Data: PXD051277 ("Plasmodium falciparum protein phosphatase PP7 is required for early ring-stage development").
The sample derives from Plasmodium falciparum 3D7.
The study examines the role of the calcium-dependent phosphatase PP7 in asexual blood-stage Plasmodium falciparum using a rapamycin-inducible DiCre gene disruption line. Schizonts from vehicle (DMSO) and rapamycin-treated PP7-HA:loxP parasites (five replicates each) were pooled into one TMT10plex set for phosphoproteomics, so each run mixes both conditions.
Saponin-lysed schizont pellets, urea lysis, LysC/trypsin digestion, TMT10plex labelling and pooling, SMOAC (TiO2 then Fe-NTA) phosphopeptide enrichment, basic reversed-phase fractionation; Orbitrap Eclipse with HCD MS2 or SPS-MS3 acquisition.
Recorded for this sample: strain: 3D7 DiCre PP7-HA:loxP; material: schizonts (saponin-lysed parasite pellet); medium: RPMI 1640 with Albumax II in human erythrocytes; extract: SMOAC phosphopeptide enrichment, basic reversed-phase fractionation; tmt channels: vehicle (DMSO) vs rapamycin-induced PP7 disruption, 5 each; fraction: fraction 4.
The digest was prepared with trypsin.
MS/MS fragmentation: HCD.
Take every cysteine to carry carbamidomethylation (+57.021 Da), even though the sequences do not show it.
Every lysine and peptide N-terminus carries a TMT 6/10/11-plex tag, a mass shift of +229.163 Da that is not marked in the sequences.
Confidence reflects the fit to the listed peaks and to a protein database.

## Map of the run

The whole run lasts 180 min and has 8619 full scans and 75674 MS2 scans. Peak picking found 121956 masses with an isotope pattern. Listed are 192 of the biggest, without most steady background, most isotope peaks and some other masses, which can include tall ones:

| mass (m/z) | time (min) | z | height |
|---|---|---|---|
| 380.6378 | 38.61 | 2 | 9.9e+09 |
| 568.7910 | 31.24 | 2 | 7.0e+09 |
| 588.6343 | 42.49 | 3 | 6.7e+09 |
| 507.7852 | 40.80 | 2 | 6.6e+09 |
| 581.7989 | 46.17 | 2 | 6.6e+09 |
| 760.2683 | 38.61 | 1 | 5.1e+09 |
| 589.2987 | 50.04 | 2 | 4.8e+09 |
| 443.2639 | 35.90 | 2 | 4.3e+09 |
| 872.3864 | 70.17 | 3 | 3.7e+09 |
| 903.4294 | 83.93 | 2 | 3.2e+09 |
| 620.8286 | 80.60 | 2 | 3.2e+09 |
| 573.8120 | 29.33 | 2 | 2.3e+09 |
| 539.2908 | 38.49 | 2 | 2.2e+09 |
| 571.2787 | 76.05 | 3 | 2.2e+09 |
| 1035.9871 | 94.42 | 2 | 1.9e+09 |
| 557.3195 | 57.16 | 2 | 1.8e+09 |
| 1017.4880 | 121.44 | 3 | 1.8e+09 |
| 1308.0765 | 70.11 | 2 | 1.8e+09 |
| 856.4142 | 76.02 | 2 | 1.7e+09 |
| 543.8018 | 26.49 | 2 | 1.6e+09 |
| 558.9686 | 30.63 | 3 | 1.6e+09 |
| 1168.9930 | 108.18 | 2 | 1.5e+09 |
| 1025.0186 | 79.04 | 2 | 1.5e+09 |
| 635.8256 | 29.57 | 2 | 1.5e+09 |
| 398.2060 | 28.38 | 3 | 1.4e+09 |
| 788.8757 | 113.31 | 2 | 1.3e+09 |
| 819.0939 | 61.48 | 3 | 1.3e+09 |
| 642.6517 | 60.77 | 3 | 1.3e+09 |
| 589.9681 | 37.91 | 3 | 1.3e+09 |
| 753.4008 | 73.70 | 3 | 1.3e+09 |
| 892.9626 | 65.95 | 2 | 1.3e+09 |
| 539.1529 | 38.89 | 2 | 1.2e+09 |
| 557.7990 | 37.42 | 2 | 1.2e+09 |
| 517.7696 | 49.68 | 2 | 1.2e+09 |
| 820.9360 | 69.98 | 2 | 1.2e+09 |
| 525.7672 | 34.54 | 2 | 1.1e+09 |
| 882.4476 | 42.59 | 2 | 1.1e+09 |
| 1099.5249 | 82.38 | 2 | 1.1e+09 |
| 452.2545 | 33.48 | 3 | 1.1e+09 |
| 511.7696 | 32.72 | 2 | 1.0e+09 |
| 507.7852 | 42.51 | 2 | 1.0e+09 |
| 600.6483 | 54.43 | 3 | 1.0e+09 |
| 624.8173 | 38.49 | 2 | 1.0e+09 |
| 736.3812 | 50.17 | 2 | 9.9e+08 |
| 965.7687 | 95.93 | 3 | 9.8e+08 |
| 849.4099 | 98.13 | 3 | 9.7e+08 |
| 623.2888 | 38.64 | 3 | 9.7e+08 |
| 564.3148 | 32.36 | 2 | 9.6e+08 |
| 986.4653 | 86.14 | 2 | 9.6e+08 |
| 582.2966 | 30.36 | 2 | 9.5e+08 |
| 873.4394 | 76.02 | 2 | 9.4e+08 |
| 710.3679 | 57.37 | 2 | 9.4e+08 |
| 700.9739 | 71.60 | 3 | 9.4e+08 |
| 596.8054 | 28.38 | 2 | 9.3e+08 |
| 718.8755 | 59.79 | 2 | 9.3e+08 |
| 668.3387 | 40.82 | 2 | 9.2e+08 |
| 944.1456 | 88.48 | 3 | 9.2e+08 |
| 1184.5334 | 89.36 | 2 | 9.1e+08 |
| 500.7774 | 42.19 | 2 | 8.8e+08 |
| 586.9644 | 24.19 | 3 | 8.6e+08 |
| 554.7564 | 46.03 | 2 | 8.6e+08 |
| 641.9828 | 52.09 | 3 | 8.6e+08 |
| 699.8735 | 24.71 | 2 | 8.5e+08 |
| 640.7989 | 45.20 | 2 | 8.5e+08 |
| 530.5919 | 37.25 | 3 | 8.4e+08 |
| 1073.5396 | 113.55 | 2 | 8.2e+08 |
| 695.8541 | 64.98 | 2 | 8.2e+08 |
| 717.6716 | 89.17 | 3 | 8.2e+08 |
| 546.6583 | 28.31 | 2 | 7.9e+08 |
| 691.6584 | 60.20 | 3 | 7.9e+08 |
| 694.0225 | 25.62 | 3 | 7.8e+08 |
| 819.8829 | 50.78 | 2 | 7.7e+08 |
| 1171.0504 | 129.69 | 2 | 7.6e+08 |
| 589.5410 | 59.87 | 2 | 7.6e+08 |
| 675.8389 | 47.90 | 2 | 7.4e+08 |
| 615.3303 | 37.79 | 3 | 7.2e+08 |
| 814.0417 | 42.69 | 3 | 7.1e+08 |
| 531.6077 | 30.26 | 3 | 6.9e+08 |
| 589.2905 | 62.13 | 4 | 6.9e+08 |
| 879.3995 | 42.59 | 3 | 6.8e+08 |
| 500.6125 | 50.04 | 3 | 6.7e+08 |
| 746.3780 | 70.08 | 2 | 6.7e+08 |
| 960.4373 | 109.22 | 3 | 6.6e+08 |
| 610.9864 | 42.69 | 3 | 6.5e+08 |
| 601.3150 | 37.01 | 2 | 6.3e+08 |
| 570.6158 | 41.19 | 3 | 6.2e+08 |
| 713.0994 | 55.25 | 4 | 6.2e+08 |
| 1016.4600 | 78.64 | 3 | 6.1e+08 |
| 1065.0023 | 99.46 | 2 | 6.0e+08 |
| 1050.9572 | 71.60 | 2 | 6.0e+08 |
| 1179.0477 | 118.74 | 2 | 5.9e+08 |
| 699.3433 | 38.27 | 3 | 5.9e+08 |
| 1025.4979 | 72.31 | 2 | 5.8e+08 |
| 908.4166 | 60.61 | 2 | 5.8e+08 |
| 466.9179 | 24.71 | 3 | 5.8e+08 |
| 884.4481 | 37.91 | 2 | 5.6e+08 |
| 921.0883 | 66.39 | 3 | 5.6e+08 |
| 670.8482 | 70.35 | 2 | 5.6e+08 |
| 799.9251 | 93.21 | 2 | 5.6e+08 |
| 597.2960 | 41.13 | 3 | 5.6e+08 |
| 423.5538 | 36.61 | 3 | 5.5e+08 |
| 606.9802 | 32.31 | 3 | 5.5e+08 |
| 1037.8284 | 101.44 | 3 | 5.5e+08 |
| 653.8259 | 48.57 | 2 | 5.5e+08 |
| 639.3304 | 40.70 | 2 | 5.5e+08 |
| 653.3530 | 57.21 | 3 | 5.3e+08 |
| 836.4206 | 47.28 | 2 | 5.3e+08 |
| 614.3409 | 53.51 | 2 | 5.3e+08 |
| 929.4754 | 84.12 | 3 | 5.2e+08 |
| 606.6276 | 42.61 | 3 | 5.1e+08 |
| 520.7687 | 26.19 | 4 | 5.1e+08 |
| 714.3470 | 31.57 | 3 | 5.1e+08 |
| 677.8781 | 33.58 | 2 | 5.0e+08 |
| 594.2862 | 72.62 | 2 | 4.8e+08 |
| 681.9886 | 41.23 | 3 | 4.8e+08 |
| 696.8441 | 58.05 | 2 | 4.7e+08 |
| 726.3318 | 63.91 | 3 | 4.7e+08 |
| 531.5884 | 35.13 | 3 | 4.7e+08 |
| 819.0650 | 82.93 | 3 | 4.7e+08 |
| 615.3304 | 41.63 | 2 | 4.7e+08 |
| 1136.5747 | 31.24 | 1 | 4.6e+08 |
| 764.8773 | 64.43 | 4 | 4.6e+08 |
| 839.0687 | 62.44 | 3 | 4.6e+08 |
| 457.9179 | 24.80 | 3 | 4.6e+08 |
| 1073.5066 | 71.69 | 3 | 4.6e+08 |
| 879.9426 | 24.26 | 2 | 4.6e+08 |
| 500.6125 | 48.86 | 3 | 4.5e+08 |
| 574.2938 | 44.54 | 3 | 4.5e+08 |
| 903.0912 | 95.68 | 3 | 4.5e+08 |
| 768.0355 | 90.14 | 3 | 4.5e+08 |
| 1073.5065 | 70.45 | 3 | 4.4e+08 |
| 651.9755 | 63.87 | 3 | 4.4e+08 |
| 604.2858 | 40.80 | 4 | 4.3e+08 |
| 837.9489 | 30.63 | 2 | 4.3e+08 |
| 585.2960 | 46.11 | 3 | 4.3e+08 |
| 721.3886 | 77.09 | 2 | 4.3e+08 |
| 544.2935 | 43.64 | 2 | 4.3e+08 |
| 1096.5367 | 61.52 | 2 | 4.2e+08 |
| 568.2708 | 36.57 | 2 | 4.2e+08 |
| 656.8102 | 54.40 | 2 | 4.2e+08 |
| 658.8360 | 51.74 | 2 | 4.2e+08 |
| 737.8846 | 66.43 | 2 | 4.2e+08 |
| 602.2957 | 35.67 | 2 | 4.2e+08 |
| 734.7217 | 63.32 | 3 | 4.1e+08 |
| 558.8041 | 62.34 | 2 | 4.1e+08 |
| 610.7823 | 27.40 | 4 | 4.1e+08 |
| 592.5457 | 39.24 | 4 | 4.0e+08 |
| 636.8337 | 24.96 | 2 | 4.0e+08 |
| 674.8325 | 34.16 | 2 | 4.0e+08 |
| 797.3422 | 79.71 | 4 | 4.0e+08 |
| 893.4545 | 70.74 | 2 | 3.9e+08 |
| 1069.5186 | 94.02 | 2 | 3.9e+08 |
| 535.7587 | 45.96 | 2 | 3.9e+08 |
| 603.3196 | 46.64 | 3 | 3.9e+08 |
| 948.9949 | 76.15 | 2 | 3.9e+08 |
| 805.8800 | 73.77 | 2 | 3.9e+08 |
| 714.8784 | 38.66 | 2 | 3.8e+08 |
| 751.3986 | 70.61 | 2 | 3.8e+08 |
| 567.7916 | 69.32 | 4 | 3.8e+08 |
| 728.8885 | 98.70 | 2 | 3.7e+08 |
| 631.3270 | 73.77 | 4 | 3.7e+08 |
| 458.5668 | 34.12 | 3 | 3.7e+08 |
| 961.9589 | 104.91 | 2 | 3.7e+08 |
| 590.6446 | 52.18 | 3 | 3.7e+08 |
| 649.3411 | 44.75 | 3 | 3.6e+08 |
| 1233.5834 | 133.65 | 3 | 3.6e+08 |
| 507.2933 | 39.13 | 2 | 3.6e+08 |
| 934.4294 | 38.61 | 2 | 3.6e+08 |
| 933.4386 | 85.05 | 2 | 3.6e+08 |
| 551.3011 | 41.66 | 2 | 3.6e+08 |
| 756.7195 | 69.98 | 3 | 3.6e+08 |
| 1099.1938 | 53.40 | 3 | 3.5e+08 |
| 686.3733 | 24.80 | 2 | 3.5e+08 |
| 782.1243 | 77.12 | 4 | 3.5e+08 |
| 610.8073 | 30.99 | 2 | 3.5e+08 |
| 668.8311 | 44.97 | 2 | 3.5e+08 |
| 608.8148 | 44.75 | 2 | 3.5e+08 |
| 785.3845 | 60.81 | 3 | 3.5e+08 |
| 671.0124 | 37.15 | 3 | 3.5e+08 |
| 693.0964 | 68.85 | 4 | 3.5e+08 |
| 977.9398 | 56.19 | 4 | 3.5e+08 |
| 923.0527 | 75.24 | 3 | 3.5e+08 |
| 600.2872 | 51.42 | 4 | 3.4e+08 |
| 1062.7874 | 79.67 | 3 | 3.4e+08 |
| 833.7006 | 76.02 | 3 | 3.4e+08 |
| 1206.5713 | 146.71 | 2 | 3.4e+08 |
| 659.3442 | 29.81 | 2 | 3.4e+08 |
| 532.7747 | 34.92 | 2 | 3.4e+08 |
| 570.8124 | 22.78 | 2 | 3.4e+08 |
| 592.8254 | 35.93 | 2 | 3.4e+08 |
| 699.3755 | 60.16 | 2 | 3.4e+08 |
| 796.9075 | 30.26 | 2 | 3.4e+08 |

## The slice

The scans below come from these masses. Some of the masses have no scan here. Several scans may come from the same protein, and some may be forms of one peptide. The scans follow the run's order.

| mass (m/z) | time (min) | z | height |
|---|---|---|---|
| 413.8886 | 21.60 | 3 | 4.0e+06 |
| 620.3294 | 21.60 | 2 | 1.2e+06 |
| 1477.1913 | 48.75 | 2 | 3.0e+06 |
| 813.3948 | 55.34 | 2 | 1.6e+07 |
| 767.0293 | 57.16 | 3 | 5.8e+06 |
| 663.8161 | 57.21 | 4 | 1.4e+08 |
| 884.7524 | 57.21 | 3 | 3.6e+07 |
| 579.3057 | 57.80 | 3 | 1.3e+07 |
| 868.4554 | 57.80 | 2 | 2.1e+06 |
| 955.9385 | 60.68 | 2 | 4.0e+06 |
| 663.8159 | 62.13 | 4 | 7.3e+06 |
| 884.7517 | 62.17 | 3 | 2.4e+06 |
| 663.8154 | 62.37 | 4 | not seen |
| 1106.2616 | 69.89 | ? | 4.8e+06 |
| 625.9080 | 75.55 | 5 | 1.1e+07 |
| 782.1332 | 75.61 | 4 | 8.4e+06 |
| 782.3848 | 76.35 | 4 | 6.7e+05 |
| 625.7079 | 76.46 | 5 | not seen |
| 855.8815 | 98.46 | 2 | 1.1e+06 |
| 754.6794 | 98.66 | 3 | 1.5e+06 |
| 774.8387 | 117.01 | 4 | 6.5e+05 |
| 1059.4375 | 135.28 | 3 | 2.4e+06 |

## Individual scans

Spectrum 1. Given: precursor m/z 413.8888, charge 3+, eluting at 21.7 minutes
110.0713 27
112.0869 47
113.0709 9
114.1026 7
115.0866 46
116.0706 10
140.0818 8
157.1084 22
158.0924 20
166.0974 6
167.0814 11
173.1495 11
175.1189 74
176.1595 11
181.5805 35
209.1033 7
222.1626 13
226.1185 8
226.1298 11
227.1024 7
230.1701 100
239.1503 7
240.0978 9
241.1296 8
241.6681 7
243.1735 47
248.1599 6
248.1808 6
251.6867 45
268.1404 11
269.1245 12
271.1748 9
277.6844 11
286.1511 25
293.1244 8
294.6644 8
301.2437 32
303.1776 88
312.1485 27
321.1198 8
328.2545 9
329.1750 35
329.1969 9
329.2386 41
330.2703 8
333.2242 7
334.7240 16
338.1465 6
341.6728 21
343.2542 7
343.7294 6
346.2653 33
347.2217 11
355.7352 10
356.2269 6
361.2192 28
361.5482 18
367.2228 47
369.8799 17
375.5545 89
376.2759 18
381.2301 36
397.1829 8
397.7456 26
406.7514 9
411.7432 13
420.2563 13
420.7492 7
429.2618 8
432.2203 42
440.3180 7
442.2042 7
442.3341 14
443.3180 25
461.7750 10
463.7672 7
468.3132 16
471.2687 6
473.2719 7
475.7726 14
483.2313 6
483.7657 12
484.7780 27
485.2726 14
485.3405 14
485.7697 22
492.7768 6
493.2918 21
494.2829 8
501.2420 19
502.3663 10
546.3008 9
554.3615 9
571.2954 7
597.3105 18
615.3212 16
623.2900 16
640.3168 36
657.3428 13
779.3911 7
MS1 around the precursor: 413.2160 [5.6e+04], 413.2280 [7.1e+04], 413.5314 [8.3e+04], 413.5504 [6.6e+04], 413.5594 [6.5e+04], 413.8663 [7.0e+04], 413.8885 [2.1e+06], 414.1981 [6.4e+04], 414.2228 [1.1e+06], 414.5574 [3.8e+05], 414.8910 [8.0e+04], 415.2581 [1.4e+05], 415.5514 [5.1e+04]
Marked peaks:
175.1189	y1+ +R
303.1776	y2+ +Q
432.2203	y3+ +E
294.6644	y4++ +R
329.2386	b1+ +V
485.3405	b2+ +R
243.1735	b2++
157.1084	y1-H2O+
158.0924	y1-NH3+
286.1511	y2-NH3+
571.2954	y4-NH3+
657.3428	y5-H3PO4+
329.1750	y5-H3PO4++
468.3132	b2-NH3+
554.3615	b3-H3PO4+
277.6844	b3-H3PO4++
355.7352	b4-H3PO4++
420.2563	b5-H3PO4++
301.2437	a1+
381.2301	parent-H3PO4+++
112.0869	Imm-R-NH3
230.1701	tag ion
ID: VRS(+79.97)REQR - 0.99

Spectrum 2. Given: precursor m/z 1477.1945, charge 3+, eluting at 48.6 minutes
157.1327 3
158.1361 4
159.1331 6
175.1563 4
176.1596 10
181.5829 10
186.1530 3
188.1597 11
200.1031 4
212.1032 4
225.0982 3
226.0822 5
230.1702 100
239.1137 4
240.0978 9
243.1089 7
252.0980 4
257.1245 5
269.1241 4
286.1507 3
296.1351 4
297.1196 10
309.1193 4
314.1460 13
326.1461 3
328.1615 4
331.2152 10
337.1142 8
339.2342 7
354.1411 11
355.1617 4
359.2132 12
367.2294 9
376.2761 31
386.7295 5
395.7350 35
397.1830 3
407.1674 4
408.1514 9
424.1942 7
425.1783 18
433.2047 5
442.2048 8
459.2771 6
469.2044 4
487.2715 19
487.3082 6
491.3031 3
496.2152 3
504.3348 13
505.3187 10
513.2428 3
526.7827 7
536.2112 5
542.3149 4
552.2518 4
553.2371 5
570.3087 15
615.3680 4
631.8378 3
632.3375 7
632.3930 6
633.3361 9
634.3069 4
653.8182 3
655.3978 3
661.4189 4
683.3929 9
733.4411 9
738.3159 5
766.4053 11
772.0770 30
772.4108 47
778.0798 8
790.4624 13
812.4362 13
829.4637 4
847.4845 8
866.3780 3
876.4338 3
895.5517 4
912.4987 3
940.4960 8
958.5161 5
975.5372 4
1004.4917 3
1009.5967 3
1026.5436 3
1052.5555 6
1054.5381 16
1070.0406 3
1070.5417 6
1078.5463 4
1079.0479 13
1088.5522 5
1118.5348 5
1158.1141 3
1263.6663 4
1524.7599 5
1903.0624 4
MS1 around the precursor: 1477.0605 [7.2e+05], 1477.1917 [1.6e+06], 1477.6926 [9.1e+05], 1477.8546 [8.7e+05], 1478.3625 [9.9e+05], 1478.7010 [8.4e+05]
Marked peaks: no assignments
ID: no reliable match

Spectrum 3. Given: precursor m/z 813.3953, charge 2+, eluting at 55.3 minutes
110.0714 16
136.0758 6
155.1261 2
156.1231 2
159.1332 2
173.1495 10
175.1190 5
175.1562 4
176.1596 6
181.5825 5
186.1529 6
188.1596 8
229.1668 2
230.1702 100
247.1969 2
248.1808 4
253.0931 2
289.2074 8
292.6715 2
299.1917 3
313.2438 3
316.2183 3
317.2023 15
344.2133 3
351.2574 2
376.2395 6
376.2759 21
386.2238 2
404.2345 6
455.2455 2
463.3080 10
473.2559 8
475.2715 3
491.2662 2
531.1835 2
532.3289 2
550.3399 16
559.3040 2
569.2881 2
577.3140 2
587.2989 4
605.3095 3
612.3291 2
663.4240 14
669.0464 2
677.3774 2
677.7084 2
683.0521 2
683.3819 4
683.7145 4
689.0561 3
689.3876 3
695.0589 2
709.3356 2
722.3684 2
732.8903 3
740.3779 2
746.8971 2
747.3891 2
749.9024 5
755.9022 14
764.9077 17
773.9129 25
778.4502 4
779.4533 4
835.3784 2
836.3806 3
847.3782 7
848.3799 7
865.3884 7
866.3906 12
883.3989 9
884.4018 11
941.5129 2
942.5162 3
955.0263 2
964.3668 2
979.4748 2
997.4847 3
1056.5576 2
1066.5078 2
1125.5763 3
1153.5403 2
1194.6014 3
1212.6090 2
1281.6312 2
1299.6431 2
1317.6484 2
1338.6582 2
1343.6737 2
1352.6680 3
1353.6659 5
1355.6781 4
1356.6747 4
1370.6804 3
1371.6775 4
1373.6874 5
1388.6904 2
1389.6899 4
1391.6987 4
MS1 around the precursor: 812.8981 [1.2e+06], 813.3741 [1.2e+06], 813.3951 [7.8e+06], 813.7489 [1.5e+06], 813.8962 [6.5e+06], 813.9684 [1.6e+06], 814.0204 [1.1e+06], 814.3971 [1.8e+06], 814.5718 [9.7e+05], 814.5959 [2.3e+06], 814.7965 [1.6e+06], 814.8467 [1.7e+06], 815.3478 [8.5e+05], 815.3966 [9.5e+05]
Marked peaks:
376.2759	y1+ +K
463.3080	y2+ +S
550.3399	y3+ +S
663.4240	y4+ +I
778.4502	y5+ +D
941.5129	y6+ +Y
317.2023	b1+ +S
404.2345	b2+ +S
532.3289	y3-H2O+
386.2238	b2-H2O+
473.2559	b3-H3PO4+
587.2989	b4-H3PO4+
865.3884	b6-H3PO4+
289.2074	a1+
376.2395	a2+
136.0758	Imm-Y
230.1702	tag ion
ID: SSS(+79.97)NYDISSK - 0.85; alternatively SSSNY(+79.97)DISSK - 0.10
Positional isomers that this scan does not fully resolve.

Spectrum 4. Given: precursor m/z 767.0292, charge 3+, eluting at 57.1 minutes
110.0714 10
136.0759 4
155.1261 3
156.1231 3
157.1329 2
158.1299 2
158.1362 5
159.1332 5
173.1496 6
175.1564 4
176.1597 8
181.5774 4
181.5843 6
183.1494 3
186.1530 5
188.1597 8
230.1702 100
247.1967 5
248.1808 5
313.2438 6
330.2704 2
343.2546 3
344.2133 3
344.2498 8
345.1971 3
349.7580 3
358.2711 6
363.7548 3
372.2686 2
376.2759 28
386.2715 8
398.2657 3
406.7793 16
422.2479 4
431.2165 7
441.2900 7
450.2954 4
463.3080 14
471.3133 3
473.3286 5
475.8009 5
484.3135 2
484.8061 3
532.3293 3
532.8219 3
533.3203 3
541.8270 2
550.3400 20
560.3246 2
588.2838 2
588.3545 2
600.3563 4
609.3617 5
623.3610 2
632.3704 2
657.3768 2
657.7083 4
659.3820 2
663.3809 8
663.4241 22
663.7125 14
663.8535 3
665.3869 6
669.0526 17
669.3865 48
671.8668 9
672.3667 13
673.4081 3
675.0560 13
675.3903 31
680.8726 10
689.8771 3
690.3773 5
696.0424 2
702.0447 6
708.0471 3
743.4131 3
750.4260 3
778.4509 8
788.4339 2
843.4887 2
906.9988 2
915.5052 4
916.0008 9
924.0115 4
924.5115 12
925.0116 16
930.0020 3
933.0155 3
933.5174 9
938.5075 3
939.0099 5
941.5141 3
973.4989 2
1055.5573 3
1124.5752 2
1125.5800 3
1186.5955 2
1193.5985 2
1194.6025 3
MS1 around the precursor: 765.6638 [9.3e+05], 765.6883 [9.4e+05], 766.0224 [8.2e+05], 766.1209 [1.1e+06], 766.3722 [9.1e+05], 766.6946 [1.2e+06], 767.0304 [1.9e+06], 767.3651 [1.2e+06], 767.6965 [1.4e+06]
Against scan 3, the neutral mass is about 673.29 Da heavier. Shared peaks include scan 3's y1+, y2+, y3+, y4+, y5+ and y6+.
Marked peaks:
376.2759	y1+ +K
463.3080	y2+ +S
550.3400	y3+ +S
663.4241	y4+ +I
778.4509	y5+ +D
941.5141	y6+ +Y
1055.5573	y7+ +N
386.2715	b1+ +R
372.2686	b2++ +K
532.3293	y3-H2O+
1124.5752	y8-H3PO4+
363.7548	b2-NH3++
406.7793	b3-H3PO4++
136.0759	Imm-Y
230.1702	tag ion
1125.5800	y8-H3PO4+ iso1
ID: RKS(+79.97)S(+79.97)S(+79.97)NYDISSK - 0.85; alternatively RKS(+79.97)SS(+79.97)NY(+79.97)DISSK - 0.10
Positional isomers that this scan does not fully resolve.

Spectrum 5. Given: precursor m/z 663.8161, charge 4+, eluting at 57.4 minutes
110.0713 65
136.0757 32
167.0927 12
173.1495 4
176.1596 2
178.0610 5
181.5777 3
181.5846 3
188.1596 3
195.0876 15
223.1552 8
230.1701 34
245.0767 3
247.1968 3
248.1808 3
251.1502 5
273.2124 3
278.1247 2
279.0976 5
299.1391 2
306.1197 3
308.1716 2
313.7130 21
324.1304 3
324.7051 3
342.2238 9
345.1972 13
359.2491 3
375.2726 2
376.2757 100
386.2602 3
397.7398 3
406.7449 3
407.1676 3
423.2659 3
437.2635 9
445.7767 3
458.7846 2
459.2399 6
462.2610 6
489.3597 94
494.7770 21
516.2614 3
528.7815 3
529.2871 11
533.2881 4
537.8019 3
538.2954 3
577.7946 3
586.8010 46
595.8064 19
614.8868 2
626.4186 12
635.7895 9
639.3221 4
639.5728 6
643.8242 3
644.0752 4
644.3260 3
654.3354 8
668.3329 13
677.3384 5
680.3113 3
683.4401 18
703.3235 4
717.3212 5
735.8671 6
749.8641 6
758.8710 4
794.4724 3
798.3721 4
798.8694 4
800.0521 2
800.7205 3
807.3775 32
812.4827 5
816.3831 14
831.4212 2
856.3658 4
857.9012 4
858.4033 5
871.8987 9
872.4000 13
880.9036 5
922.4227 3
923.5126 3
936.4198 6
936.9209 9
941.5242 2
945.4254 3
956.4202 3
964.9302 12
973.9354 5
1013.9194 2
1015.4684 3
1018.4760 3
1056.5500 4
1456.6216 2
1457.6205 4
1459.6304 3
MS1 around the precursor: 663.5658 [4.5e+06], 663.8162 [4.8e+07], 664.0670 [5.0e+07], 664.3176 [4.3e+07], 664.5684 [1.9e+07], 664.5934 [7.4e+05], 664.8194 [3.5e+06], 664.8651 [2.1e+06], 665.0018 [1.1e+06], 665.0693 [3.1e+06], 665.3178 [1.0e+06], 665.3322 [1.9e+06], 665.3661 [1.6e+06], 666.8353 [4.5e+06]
Marked peaks:
376.2757	y1+ +K
489.3597	y2+ +I
626.4186	y3+ +H
313.7130	y3++
683.4401	y4+ +G
342.2238	y4++
812.4827	y5+ +E
406.7449	y5++
941.5242	y6+ +E
1056.5500	y7+ +D
528.7815	y7++
345.1972	b1+ +D
459.2399	b2+ +N
516.2614	b3+ +G
437.2635	b4++ +K
494.7770	b5++ +D
635.7895	b7++ +S(+79.97)D
717.3212	b8++ +Y
856.3658	b10++ +YD
1013.9194	b13++ +EEG
359.2491	y1-NH3+
794.4724	y5-H2O+
397.7398	y5-H2O++
923.5126	y6-H2O+
462.2610	y6-H2O++
529.2871	b6-H3PO4++
586.8010	b7-H3PO4++
668.3329	b8-H3PO4++
749.8641	b9-H3PO4++
807.3775	b10-H3PO4++
871.8987	b11-H3PO4++
936.4198	b12-H3PO4++
964.9302	b13-H3PO4++
639.3221	parent-H3PO4++++
167.0927	int(GH-CO)
195.0876	int(GH)
223.1552	int(HI-CO)
245.0767	int(DE)
251.1502	int(HI)
279.0976	int(DY)
306.1197	int(EGH-H2O)
308.1716	int(GHI)
324.1304	int(EGH)
110.0713	Imm-H
136.0757	Imm-Y
230.1701	tag ion
639.5728	parent-H3PO4++++ iso1
872.4000	b11-H3PO4++ iso1
936.9209	b12-H3PO4++ iso1
ID: DNGKDS(+79.97)DYYDEEGHIK - 0.99

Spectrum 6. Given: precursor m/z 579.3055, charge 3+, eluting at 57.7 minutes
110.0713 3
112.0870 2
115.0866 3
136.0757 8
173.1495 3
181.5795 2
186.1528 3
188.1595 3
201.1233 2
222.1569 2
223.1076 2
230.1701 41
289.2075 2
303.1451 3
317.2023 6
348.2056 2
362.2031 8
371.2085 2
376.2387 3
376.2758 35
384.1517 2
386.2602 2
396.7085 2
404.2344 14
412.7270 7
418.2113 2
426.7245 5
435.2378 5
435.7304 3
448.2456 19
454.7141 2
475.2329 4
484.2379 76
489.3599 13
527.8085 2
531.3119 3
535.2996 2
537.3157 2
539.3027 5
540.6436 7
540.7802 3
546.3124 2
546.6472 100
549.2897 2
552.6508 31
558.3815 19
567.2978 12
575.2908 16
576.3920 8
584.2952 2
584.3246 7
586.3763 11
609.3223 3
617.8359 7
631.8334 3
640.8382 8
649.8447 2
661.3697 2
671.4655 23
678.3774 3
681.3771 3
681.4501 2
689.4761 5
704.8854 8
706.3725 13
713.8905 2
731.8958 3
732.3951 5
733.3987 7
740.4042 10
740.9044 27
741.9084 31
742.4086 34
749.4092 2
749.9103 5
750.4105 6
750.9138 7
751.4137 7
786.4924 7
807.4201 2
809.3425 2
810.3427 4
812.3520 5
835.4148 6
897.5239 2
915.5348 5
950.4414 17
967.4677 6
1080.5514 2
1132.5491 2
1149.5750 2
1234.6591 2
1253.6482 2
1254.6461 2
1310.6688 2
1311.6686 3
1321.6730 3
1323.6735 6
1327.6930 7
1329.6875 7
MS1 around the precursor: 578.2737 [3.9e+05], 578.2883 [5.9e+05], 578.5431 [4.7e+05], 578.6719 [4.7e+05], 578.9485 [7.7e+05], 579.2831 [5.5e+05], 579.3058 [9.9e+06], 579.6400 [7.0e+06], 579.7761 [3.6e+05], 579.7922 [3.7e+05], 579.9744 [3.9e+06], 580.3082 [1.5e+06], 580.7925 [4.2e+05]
Marked peaks:
376.2758	y1+ +K
489.3599	y2+ +I
317.2023	b1+ +S
404.2344	b2+ +S
567.2978	b3+ +Y
362.2031	b4++ +R
426.7245	b5++ +E
967.4677	b6+ +D
484.2379	b6++
1080.5514	b7+ +I
540.7802	b7++
558.3815	y3-H3PO4+
671.4655	y4-H3PO4+
786.4924	y5-H3PO4+
915.5348	y6-H3PO4+
661.3697	y9-H3PO4++
549.2897	b3-H2O+
706.3725	b4-NH3+
835.4148	b5-NH3+
418.2113	b5-NH3++
950.4414	b6-NH3+
475.2329	b6-H2O++
1149.5750	b8-H3PO4+
575.2908	b8-H3PO4++
631.8334	b9-H3PO4++
289.2075	a1+
376.2387	a2+
539.3027	a3+
546.6472	parent-H3PO4+++
112.0870	Imm-R-NH3
136.0757	Imm-Y
230.1701	tag ion
ID: SSYREDIS(+79.97)IK - 0.99

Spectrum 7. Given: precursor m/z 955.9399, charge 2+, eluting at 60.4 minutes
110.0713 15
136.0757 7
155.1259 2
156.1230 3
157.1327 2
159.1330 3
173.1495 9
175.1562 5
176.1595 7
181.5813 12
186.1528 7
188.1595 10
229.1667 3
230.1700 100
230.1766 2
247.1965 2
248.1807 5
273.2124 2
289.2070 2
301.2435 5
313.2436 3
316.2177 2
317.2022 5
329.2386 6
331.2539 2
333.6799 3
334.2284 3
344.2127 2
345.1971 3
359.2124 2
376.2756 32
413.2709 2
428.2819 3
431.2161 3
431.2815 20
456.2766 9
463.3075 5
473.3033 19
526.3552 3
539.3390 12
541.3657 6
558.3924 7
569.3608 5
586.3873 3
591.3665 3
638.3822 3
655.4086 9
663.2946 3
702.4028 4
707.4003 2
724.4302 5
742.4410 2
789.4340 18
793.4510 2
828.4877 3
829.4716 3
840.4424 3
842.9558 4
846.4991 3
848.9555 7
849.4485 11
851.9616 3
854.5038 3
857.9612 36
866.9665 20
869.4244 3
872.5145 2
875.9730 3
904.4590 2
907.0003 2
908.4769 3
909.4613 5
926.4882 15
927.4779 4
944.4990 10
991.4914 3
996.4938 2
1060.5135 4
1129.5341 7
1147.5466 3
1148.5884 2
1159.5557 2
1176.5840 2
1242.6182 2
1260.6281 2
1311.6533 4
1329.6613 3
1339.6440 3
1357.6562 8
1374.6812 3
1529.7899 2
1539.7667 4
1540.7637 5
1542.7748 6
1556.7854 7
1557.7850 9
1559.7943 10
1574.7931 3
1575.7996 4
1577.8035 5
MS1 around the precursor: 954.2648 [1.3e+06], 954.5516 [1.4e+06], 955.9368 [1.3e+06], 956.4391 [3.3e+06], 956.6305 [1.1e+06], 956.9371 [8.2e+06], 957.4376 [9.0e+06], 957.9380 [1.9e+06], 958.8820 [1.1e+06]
Marked peaks:
376.2756	y1+ +K
539.3390	y2+ +Y
702.4028	y3+ +Y
789.4340	y4+ +S
904.4590	y5+ +D
317.2022	b1+ +S
473.3033	b2+ +R
586.3873	b3+ +I
1060.5135	y7-H3PO4+
456.2766	b2-NH3+
569.3608	b3-NH3+
655.4086	b4-H3PO4+
742.4410	b5-H3PO4+
289.2070	a1+
558.3924	a3+
136.0757	Imm-Y
230.1700	tag ion
ID: SRIS(+79.97)SS(+79.97)DSYYK - 0.60; alternatively SRIS(+79.97)S(+79.97)SDSYYK - 0.30; alternatively SRIS(+79.97)SSDS(+79.97)YYK - 0.05
Positional isomers that this scan does not fully resolve.

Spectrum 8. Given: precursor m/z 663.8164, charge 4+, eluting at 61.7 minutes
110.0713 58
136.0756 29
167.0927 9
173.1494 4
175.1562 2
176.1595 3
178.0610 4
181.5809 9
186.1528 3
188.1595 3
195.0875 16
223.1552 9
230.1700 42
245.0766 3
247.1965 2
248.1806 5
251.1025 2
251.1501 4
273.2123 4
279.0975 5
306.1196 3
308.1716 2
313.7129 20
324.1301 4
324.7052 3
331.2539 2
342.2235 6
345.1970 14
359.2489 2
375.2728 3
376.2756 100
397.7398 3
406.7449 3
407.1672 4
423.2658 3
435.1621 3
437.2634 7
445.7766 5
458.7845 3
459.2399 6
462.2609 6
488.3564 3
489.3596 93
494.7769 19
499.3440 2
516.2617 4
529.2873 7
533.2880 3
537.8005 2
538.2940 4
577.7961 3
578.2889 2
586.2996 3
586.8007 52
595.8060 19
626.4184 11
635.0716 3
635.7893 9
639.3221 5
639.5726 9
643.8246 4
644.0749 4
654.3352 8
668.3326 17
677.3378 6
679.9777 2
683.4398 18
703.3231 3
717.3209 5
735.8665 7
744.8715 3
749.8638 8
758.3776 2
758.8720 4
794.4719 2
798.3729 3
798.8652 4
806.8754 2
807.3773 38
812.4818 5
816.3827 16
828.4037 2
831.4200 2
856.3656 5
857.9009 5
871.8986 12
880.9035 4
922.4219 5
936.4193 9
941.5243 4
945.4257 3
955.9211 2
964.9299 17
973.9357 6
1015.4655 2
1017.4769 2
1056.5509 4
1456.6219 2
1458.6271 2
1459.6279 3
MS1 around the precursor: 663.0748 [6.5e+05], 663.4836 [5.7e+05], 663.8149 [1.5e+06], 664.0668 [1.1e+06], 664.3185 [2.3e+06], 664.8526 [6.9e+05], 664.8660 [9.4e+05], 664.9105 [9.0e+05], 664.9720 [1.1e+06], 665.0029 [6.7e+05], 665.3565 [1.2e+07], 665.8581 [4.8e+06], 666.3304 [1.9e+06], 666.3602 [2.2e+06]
The same precursor as scan 5, but 4 min later. The peaks in common include scan 5's y3+, y3++, y4+, y4++, y5+, y5++, y6+ and y7+.
Marked peaks:
376.2756	y1+ +K
489.3596	y2+ +I
626.4184	y3+ +H
313.7129	y3++
683.4398	y4+ +G
342.2235	y4++
812.4818	y5+ +E
406.7449	y5++
941.5243	y6+ +E
1056.5509	y7+ +D
345.1970	b1+ +D
459.2399	b2+ +N
516.2617	b3+ +G
437.2634	b4++ +K
494.7769	b5++ +D
635.7893	b7++ +S(+79.97)D
717.3209	b8++ +Y
856.3656	b10++ +YD
359.2489	y1-NH3+
794.4719	y5-H2O+
397.7398	y5-H2O++
462.2609	y6-H2O++
529.2873	b6-H3PO4++
586.8007	b7-H3PO4++
668.3326	b8-H3PO4++
749.8638	b9-H3PO4++
807.3773	b10-H3PO4++
871.8986	b11-H3PO4++
936.4193	b12-H3PO4++
964.9299	b13-H3PO4++
639.3221	parent-H3PO4++++
167.0927	int(GH-CO)
195.0875	int(GH)
223.1552	int(HI-CO)
245.0766	int(DE)
251.1025	int(DY-CO)
251.1501	int(HI)
279.0975	int(DY)
306.1196	int(EGH-H2O)
308.1716	int(GHI)
324.1301	int(EGH)
110.0713	Imm-H
136.0756	Imm-Y
230.1700	tag ion
639.5726	parent-H3PO4++++ iso1
ID: DNGKDS(+79.97)DYYDEEGHIK - 0.99

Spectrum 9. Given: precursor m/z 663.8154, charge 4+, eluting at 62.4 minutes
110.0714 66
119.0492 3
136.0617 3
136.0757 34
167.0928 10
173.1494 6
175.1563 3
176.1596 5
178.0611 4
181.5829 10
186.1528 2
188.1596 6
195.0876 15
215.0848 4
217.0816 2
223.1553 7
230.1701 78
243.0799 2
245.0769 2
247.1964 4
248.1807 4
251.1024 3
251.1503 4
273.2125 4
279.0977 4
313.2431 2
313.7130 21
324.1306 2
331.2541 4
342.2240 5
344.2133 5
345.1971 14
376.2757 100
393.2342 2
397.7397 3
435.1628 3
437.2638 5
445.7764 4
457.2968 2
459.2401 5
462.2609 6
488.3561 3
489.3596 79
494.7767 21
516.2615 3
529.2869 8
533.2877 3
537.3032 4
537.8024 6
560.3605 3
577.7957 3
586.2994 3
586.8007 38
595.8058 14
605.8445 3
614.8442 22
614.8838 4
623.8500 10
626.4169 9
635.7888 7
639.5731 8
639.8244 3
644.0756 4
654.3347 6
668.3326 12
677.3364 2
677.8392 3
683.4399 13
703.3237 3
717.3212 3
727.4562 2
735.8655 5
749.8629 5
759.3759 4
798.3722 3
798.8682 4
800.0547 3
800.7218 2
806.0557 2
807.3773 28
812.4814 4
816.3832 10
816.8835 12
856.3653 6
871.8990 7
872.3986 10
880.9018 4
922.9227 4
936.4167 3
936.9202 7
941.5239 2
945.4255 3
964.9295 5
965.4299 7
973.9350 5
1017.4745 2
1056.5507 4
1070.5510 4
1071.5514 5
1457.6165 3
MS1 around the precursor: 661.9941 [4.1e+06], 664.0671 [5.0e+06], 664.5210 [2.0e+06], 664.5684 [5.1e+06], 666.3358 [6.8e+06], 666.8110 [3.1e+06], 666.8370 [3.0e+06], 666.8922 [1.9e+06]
The same precursor as scan 5, but 5 min later. Recurring here: that scan's y2+, y3+, y3++, y4+, y4++, y5+, y6+ and y7+.
Marked peaks:
376.2757	y1+ +K
489.3596	y2+ +I
626.4169	y3+ +H
313.7130	y3++
683.4399	y4+ +G
342.2240	y4++
812.4814	y5+ +E
941.5239	y6+ +E
1056.5507	y7+ +D
345.1971	b1+ +D
459.2401	b2+ +N
516.2615	b3+ +G
437.2638	b4++ +K
494.7767	b5++ +D
635.7888	b7++ +S(+79.97)D
717.3212	b8++ +Y
856.3653	b10++ +YD
397.7397	y5-H2O++
462.2609	y6-H2O++
529.2869	b6-H3PO4++
586.8007	b7-H3PO4++
668.3326	b8-H3PO4++
749.8629	b9-H3PO4++
807.3773	b10-H3PO4++
871.8990	b11-H3PO4++
936.4167	b12-H3PO4++
964.9295	b13-H3PO4++
167.0928	int(GH-CO)
195.0876	int(GH)
217.0816	int(DE-CO)
223.1553	int(HI-CO)
245.0769	int(DE)
251.1024	int(DY-CO)
251.1503	int(HI)
279.0977	int(DY)
324.1306	int(EGH)
110.0714	Imm-H
136.0757	Imm-Y
230.1701	tag ion
872.3986	b11-H3PO4++ iso1
936.9202	b12-H3PO4++ iso1
965.4299	b13-H3PO4++ iso1
ID: DNGKDS(+79.97)DYYDEEGHIK - 0.99

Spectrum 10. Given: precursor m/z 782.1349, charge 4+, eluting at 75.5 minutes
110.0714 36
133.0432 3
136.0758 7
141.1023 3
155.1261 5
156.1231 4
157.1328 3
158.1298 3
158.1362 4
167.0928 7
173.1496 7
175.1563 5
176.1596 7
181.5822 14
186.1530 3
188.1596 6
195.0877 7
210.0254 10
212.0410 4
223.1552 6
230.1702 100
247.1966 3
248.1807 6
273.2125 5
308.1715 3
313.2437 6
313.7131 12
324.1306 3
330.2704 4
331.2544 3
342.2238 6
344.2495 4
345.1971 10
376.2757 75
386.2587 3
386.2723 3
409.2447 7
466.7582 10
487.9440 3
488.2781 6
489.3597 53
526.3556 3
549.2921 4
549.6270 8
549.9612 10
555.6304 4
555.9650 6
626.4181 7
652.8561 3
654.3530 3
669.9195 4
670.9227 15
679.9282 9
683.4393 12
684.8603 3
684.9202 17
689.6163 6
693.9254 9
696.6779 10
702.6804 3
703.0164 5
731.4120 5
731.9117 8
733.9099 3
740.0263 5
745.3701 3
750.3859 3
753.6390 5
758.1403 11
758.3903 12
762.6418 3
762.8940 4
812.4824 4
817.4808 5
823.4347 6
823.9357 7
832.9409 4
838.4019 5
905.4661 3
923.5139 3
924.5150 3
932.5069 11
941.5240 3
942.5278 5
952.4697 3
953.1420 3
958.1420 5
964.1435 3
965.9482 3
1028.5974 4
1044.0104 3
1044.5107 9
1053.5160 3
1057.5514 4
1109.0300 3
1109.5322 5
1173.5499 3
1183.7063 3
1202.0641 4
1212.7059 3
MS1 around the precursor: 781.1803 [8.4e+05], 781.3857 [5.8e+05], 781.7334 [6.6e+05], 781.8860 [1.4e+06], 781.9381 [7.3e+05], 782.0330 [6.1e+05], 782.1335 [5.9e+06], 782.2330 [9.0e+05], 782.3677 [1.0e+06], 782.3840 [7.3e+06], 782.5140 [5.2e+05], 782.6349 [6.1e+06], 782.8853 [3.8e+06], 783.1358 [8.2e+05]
Relative to scan 8, this peptide measures about 473.27 Da heavier. The peaks in common include scan 8's y1+, y2+, y3+, y3++, y4+, y4++, y5+ and y6+. Moved by the same mass, divided by the ion's charge: that scan's b2+ to 932.5069 (b4+ here), b5++ to 731.4120 (b7++ here).
Marked peaks:
376.2757	y1+ +K
489.3597	y2+ +I
626.4181	y3+ +H
313.7131	y3++
683.4393	y4+ +G
342.2238	y4++
812.4824	y5+ +E
941.5240	y6+ +E
345.1971	b1+ +D
817.4808	b3+ +KD
409.2447	b3++
932.5069	b4+ +N(+0.98)
466.7582	b4++
731.4120	b7++ +GKD
487.9440	b7+++
923.5139	y6-H2O+
823.4347	b9-H3PO4++
1044.0104	b12-H3PO4++
308.1715	int(GHI)
324.1306	int(EGH)
110.0714	Imm-H
136.0758	Imm-Y
230.1702	tag ion
823.9357	b9-H3PO4++ iso1
924.5150	y6-H2O+ iso1
ID: DKDN(+0.98)GKDS(+79.97)DYYDEEGHIK - 0.90

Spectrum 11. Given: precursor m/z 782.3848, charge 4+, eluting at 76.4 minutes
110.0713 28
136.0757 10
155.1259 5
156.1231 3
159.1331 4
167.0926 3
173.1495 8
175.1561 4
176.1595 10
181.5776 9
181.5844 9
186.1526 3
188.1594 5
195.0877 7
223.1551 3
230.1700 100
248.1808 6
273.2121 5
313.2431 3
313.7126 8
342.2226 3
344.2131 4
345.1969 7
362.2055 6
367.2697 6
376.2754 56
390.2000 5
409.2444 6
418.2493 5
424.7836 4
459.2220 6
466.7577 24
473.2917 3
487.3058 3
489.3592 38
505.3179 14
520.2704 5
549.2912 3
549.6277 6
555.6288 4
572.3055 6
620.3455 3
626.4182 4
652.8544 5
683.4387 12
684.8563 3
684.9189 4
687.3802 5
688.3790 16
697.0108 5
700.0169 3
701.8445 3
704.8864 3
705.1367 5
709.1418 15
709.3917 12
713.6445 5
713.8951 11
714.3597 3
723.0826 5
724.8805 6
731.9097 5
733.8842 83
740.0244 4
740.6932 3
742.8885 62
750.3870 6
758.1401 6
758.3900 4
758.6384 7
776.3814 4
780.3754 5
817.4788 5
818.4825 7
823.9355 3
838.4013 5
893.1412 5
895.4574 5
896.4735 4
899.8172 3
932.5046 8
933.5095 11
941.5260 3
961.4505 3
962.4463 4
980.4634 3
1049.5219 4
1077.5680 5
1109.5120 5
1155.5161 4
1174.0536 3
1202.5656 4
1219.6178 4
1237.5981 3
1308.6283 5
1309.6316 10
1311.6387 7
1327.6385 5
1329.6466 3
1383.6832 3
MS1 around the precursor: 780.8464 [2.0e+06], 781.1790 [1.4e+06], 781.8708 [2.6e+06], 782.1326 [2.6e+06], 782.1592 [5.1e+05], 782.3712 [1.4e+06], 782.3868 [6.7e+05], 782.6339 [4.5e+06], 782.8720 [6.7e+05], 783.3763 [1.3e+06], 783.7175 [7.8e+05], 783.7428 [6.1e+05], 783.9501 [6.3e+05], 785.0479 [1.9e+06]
Marked peaks:
376.2754	y1+ +K
489.3592	y2+ +I
626.4182	y3+ +H
313.7126	y3++
683.4387	y4+ +G
342.2226	y4++
941.5260	y6+ +EE
1219.6178	y8+ +YD
345.1969	b1+ +D
817.4788	b3+ +KD
409.2444	b3++
932.5046	b4+ +N(+0.98)
466.7577	b4++
520.2704	y7-NH3++
110.0713	Imm-H
136.0757	Imm-Y
230.1700	tag ion
818.4825	b3+ iso1
933.5095	b4+ iso1
ID: DKDN(+0.98)GKDS(+79.97)DYYDEEGHIK at M+1 - 0.80

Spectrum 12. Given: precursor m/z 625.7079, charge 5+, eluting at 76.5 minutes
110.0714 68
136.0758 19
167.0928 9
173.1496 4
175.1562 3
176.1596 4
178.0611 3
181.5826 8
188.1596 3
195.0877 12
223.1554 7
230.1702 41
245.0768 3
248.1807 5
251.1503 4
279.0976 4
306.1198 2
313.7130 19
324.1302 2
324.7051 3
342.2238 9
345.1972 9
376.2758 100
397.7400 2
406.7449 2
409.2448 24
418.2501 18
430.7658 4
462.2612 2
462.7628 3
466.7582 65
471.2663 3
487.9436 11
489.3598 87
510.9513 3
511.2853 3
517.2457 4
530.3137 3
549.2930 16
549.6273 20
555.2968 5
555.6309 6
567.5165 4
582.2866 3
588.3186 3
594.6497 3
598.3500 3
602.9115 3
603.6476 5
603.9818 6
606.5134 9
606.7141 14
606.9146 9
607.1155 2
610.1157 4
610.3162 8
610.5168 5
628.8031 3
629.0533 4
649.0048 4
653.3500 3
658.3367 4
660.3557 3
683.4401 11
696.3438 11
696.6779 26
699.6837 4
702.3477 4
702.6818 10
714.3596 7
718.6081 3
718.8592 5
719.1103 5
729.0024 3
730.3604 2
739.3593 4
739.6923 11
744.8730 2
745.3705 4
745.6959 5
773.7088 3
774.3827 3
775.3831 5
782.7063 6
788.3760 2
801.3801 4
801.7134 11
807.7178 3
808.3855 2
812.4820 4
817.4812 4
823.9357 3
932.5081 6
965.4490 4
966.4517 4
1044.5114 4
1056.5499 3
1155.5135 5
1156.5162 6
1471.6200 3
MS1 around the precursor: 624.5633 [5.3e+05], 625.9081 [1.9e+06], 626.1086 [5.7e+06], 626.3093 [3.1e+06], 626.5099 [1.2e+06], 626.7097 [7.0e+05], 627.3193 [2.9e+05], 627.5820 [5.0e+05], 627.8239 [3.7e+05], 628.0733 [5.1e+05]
Compared with scan 10, the neutral mass is about 1.01 Da lighter. The peaks in common include scan 10's b3+, b3++, y1+, y2+, y3++, y4+, y4++ and y5+.
Marked peaks:
376.2758	y1+ +K
489.3598	y2+ +I
313.7130	y3++ +H
683.4401	y4+ +G
342.2238	y4++
812.4820	y5+ +E
406.7449	y5++
471.2663	y6++ +E
1056.5499	y7+ +D
610.3162	y8++ +Y
345.1972	b1+ +D
817.4812	b3+ +KD
409.2448	b3++
397.7400	y5-H2O++
462.2612	y6-H2O++
167.0928	int(GH-CO)
195.0877	int(GH)
223.1554	int(HI-CO)
245.0768	int(DE)
251.1503	int(HI)
279.0976	int(DY)
306.1198	int(EGH-H2O)
324.1302	int(EGH)
530.3137	int(GKD)
110.0714	Imm-H
136.0758	Imm-Y
230.1702	tag ion
ID: DKDNGKDS(+79.97)DYYDEEGHIK - 0.50; alternatively DKDNGKDSDY(+79.97)YDEEGHIK - 0.30; alternatively DKDNGKDSDYY(+79.97)DEEGHIK - 0.10
Positional isomers that this scan does not fully resolve.

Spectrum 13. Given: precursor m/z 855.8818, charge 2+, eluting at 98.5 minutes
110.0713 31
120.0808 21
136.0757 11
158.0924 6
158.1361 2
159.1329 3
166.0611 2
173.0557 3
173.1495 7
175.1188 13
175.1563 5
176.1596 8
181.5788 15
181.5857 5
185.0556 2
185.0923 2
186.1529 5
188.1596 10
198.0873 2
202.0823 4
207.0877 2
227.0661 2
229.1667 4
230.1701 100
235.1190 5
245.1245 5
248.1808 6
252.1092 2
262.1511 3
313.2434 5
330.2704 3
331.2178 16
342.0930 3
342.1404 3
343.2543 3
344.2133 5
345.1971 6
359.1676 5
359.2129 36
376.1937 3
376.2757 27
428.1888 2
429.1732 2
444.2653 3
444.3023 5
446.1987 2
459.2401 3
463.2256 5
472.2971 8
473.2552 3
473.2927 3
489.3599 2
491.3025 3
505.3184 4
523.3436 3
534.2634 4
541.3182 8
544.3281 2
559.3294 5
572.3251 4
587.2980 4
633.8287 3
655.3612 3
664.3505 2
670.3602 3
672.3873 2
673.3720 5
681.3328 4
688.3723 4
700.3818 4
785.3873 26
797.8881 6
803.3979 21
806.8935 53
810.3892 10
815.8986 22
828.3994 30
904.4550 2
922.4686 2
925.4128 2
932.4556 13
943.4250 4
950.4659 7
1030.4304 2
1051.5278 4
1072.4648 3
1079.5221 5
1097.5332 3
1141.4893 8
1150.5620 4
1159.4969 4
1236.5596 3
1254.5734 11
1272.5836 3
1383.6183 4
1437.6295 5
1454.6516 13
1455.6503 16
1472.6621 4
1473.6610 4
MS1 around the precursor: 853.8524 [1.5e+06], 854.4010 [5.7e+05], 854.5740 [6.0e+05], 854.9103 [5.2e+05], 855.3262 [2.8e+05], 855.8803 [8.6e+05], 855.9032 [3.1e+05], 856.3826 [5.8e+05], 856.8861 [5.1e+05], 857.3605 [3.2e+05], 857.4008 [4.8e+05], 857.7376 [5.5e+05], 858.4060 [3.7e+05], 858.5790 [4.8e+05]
Marked peaks:
175.1188	y1+ +R
262.1511	y2+ +S
376.1937	y3+ +N
463.2256	y4+ +S
534.2634	y5+ +A
681.3328	y6+ +F
828.3994	y7+ +F
943.4250	y8+ +D
1072.4648	y9+ +E
359.2129	b1+ +E
472.2971	b2+ +I
1030.4304	b6+
158.0924	y1-NH3+
245.1245	y2-NH3+
359.1676	y3-NH3+
446.1987	y4-NH3+
810.3892	y7-H2O+
925.4128	y8-H2O+
1141.4893	y10-H3PO4+
1254.5734	y11-H3PO4+
541.3182	b3-H3PO4+
670.3602	b4-H3PO4+
785.3873	b5-H3PO4+
932.4556	b6-H3PO4+
1079.5221	b7-H3PO4+
1159.4969	b7-H2O+
1150.5620	b8-H3PO4+
331.2178	a1+
444.3023	a2+
806.8935	parent-H3PO4++
202.0823	int(SN)
120.0808	Imm-F
230.1701	tag ion
ID: EIS(+79.97)EDFFASNSR - 0.99

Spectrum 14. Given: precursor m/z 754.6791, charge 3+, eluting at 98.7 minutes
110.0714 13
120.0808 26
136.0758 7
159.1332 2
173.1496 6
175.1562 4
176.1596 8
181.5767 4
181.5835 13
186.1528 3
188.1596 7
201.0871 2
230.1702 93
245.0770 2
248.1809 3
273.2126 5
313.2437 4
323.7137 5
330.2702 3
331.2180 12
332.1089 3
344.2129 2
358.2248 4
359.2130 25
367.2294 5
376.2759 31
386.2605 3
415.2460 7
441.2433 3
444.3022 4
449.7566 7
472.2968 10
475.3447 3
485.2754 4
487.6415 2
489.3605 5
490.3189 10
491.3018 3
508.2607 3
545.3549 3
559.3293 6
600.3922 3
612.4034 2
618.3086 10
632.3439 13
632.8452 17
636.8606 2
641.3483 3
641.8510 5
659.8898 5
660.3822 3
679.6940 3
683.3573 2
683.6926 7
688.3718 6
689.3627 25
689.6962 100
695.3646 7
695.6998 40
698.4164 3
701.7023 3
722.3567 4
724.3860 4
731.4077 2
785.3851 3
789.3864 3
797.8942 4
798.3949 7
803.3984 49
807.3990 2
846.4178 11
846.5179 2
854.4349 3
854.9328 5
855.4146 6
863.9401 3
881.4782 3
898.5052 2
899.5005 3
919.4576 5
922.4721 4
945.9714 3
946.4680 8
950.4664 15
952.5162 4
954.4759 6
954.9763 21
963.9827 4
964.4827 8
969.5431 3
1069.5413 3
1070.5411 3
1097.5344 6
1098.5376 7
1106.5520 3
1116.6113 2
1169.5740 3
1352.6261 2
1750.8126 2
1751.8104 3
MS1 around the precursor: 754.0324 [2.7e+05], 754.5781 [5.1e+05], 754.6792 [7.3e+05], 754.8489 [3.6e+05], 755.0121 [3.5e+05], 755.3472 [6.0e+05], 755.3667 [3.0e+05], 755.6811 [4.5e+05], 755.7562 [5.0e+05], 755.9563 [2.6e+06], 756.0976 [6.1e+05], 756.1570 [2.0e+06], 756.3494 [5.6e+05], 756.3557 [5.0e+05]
Marked peaks:
376.2759	y1+ +K
490.3189	y2+ +N
323.7137	y3++ +R
359.2130	b1+ +E
472.2968	b2+ +I
559.3293	b3+ +S
688.3718	b4+ +E
803.3984	b5+ +D
950.4664	b6+ +F
1097.5344	b7+ +F
358.2248	y4-H3PO4++
415.2460	y5-H3PO4++
785.3851	b5-H2O+
331.2180	a1+
444.3022	a2+
922.4721	a6+
1069.5413	a7+
332.1089	int(SED)
120.0808	Imm-F
230.1702	tag ion
1070.5411	a7+ iso1
1098.5376	b7+ iso1
ID: EISEDFFAS(+79.97)NS(+79.97)RNK - 0.99

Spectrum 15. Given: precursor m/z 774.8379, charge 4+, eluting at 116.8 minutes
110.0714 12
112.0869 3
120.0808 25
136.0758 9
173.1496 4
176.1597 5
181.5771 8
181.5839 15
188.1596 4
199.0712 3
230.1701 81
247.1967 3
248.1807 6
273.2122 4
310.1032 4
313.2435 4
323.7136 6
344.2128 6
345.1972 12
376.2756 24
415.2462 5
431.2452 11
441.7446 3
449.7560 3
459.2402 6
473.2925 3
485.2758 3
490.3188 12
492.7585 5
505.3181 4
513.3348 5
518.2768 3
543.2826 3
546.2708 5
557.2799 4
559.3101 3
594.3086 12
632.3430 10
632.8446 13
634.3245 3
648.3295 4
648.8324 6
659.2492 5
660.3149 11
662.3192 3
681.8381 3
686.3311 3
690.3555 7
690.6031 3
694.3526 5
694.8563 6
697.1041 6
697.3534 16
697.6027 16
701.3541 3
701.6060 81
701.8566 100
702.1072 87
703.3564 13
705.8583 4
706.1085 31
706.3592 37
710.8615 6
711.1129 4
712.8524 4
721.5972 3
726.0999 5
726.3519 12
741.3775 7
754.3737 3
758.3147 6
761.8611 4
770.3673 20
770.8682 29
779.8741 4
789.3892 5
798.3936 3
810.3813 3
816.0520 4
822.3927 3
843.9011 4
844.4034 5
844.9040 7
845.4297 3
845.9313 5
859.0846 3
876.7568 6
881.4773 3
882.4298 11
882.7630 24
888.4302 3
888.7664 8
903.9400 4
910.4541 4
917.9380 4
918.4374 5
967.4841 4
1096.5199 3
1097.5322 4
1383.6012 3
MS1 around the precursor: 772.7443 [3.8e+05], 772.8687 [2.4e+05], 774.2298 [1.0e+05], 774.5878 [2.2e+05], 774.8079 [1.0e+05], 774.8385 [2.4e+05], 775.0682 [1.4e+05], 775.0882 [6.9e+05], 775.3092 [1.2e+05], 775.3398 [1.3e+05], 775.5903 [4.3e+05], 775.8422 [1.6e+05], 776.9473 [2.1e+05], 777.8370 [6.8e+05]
Relative to scan 14, the neutral mass is about 834.31 Da heavier. Shared peaks include that scan's y1+, y2+ and y3++.
Marked peaks:
376.2756	y1+ +K
490.3188	y2+ +N
323.7136	y3++ +R
344.2128	b1+ +N
431.2452	b2+ +S
594.3086	b3+ +Y
741.3775	b4+ +F
492.7585	b6++ +SR
557.2799	b7++ +E
473.2925	y2-NH3+
415.2462	y5-H3PO4++
967.4841	b6-NH3+
1096.5199	b7-NH3+
648.3295	b9-H3PO4++
712.8524	b10-H3PO4++
770.3673	b11-H3PO4++
843.9011	b12-H3PO4++
112.0869	Imm-R-NH3
120.0808	Imm-F
136.0758	Imm-Y
230.1701	tag ion
648.8324	b9-H3PO4++ iso1
770.8682	b11-H3PO4++ iso1
844.4034	b12-H3PO4++ iso1
844.9040	b12-H3PO4++ iso2
ID: NSYFSREIS(+79.97)EDFFAS(+79.97)NS(+79.97)RNK - 0.98

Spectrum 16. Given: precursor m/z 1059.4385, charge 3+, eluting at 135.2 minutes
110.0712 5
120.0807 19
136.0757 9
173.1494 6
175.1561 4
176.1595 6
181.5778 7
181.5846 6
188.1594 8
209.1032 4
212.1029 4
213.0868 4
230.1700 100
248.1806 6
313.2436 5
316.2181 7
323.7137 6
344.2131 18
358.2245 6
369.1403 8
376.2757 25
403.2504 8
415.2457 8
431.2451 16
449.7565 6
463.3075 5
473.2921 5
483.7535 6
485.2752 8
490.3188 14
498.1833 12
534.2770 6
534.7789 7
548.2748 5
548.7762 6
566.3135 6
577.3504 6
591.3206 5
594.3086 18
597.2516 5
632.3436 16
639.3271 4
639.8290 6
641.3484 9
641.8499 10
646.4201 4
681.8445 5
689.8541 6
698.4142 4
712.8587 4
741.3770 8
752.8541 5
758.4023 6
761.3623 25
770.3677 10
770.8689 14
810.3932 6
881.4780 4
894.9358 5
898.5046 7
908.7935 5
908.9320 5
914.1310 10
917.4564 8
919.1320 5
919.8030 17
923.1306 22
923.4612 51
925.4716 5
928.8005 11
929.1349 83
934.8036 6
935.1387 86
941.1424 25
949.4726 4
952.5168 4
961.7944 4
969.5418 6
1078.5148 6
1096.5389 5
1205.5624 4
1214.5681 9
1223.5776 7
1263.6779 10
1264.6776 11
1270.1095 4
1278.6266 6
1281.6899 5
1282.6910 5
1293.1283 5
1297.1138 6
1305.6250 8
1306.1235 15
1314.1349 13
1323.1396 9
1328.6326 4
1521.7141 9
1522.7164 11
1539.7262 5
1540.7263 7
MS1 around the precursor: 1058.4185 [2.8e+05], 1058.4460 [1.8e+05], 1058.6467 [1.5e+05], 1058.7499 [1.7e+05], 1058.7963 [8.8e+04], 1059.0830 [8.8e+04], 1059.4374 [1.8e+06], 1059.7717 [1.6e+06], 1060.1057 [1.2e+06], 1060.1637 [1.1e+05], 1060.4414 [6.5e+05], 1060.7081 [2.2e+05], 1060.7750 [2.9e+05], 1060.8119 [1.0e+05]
Relative to scan 15, the neutral mass is about 79.97 Da heavier. The peaks in common include that scan's b1+, b2+, b3+, b4+, y1+, y2+ and y3++.
Marked peaks:
376.2757	y1+ +K
490.3188	y2+ +N
646.4201	y3+ +R
323.7137	y3++
344.2131	b1+ +N
431.2451	b2+ +S
594.3086	b3+ +Y
741.3770	b4+ +F
473.2921	y2-NH3+
358.2245	y4-H3PO4++
415.2457	y5-H3PO4++
810.3932	b5-H3PO4+
483.7535	b6-H3PO4++
548.2748	b7-H3PO4++
316.2181	a1+
403.2504	a2+
566.3135	a3+
120.0807	Imm-F
136.0757	Imm-Y
230.1700	tag ion
548.7762	b7-H3PO4++ iso1
ID: NSYFS(+79.97)REIS(+79.97)EDFFAS(+79.97)NS(+79.97)RNK - 0.55

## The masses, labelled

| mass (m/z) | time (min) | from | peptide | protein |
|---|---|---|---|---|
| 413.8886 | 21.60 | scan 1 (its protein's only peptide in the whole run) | VRS(+79.97)REQR | 40S ribosomal protein S26 (O96258) (rests on one peptide) |
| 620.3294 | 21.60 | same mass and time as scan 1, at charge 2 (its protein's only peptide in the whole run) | VRS(+79.97)REQR | 40S ribosomal protein S26 (O96258) (rests on one peptide) |
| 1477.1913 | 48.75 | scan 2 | unknown | - |
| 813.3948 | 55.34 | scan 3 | SSS(+79.97)NYDISSK (site uncertain) | Histone deacetylase complex subunit SAP18, putative (Q8IBX6) |
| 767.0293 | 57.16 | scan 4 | RKS(+79.97)S(+79.97)S(+79.97)NYDISSK (site uncertain) | Histone deacetylase complex subunit SAP18, putative (Q8IBX6) |
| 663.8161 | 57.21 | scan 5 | DNGKDS(+79.97)DYYDEEGHIK | Histone deacetylase complex subunit SAP18, putative (Q8IBX6) |
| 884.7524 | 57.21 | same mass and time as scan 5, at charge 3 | DNGKDS(+79.97)DYYDEEGHIK | Histone deacetylase complex subunit SAP18, putative (Q8IBX6) |
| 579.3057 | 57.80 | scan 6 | SSYREDIS(+79.97)IK | Histone deacetylase complex subunit SAP18, putative (Q8IBX6) |
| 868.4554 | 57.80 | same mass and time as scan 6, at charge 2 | SSYREDIS(+79.97)IK | Histone deacetylase complex subunit SAP18, putative (Q8IBX6) |
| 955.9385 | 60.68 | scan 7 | SRIS(+79.97)SS(+79.97)DSYYK (site uncertain) | Histone deacetylase complex subunit SAP18, putative (Q8IBX6) |
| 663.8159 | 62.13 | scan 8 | DNGKDS(+79.97)DYYDEEGHIK | Histone deacetylase complex subunit SAP18, putative (Q8IBX6) |
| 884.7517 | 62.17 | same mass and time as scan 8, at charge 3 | DNGKDS(+79.97)DYYDEEGHIK | Histone deacetylase complex subunit SAP18, putative (Q8IBX6) |
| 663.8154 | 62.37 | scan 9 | DNGKDS(+79.97)DYYDEEGHIK | Histone deacetylase complex subunit SAP18, putative (Q8IBX6) |
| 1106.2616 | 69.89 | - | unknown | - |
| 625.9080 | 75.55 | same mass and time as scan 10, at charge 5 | DKDN(+0.98)GKDS(+79.97)DYYDEEGHIK | Histone deacetylase complex subunit SAP18, putative (Q8IBX6) |
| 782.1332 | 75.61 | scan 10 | DKDN(+0.98)GKDS(+79.97)DYYDEEGHIK | Histone deacetylase complex subunit SAP18, putative (Q8IBX6) |
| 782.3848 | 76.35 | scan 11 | DKDN(+0.98)GKDS(+79.97)DYYDEEGHIK at M+1 (uncertain) | Histone deacetylase complex subunit SAP18, putative (Q8IBX6), if the peptide is right |
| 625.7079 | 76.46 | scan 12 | DKDNGKDS(+79.97)DYYDEEGHIK (site uncertain) | Histone deacetylase complex subunit SAP18, putative (Q8IBX6) |
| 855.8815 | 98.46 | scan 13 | EIS(+79.97)EDFFASNSR | Histone deacetylase complex subunit SAP18, putative (Q8IBX6) |
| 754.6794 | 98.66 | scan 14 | EISEDFFAS(+79.97)NS(+79.97)RNK | Histone deacetylase complex subunit SAP18, putative (Q8IBX6) |
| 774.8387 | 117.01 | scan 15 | NSYFSREIS(+79.97)EDFFAS(+79.97)NS(+79.97)RNK | Histone deacetylase complex subunit SAP18, putative (Q8IBX6) |
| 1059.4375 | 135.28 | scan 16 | NSYFS(+79.97)REIS(+79.97)EDFFAS(+79.97)NS(+79.97)RNK (uncertain) | Histone deacetylase complex subunit SAP18, putative (Q8IBX6), if the peptide is right |

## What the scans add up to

- Scans 3, 4, 5, 6, 7, 8, 9, 10, 12, 13, 14 and 15: 9 peptides of Histone deacetylase complex subunit SAP18, putative (PF3D7_0711400, Q8IBX6). These scans cover residues 333-350, 401-431, 516-525 and 562-573 of its 728 residues. Scans 11 and 16 may belong here too.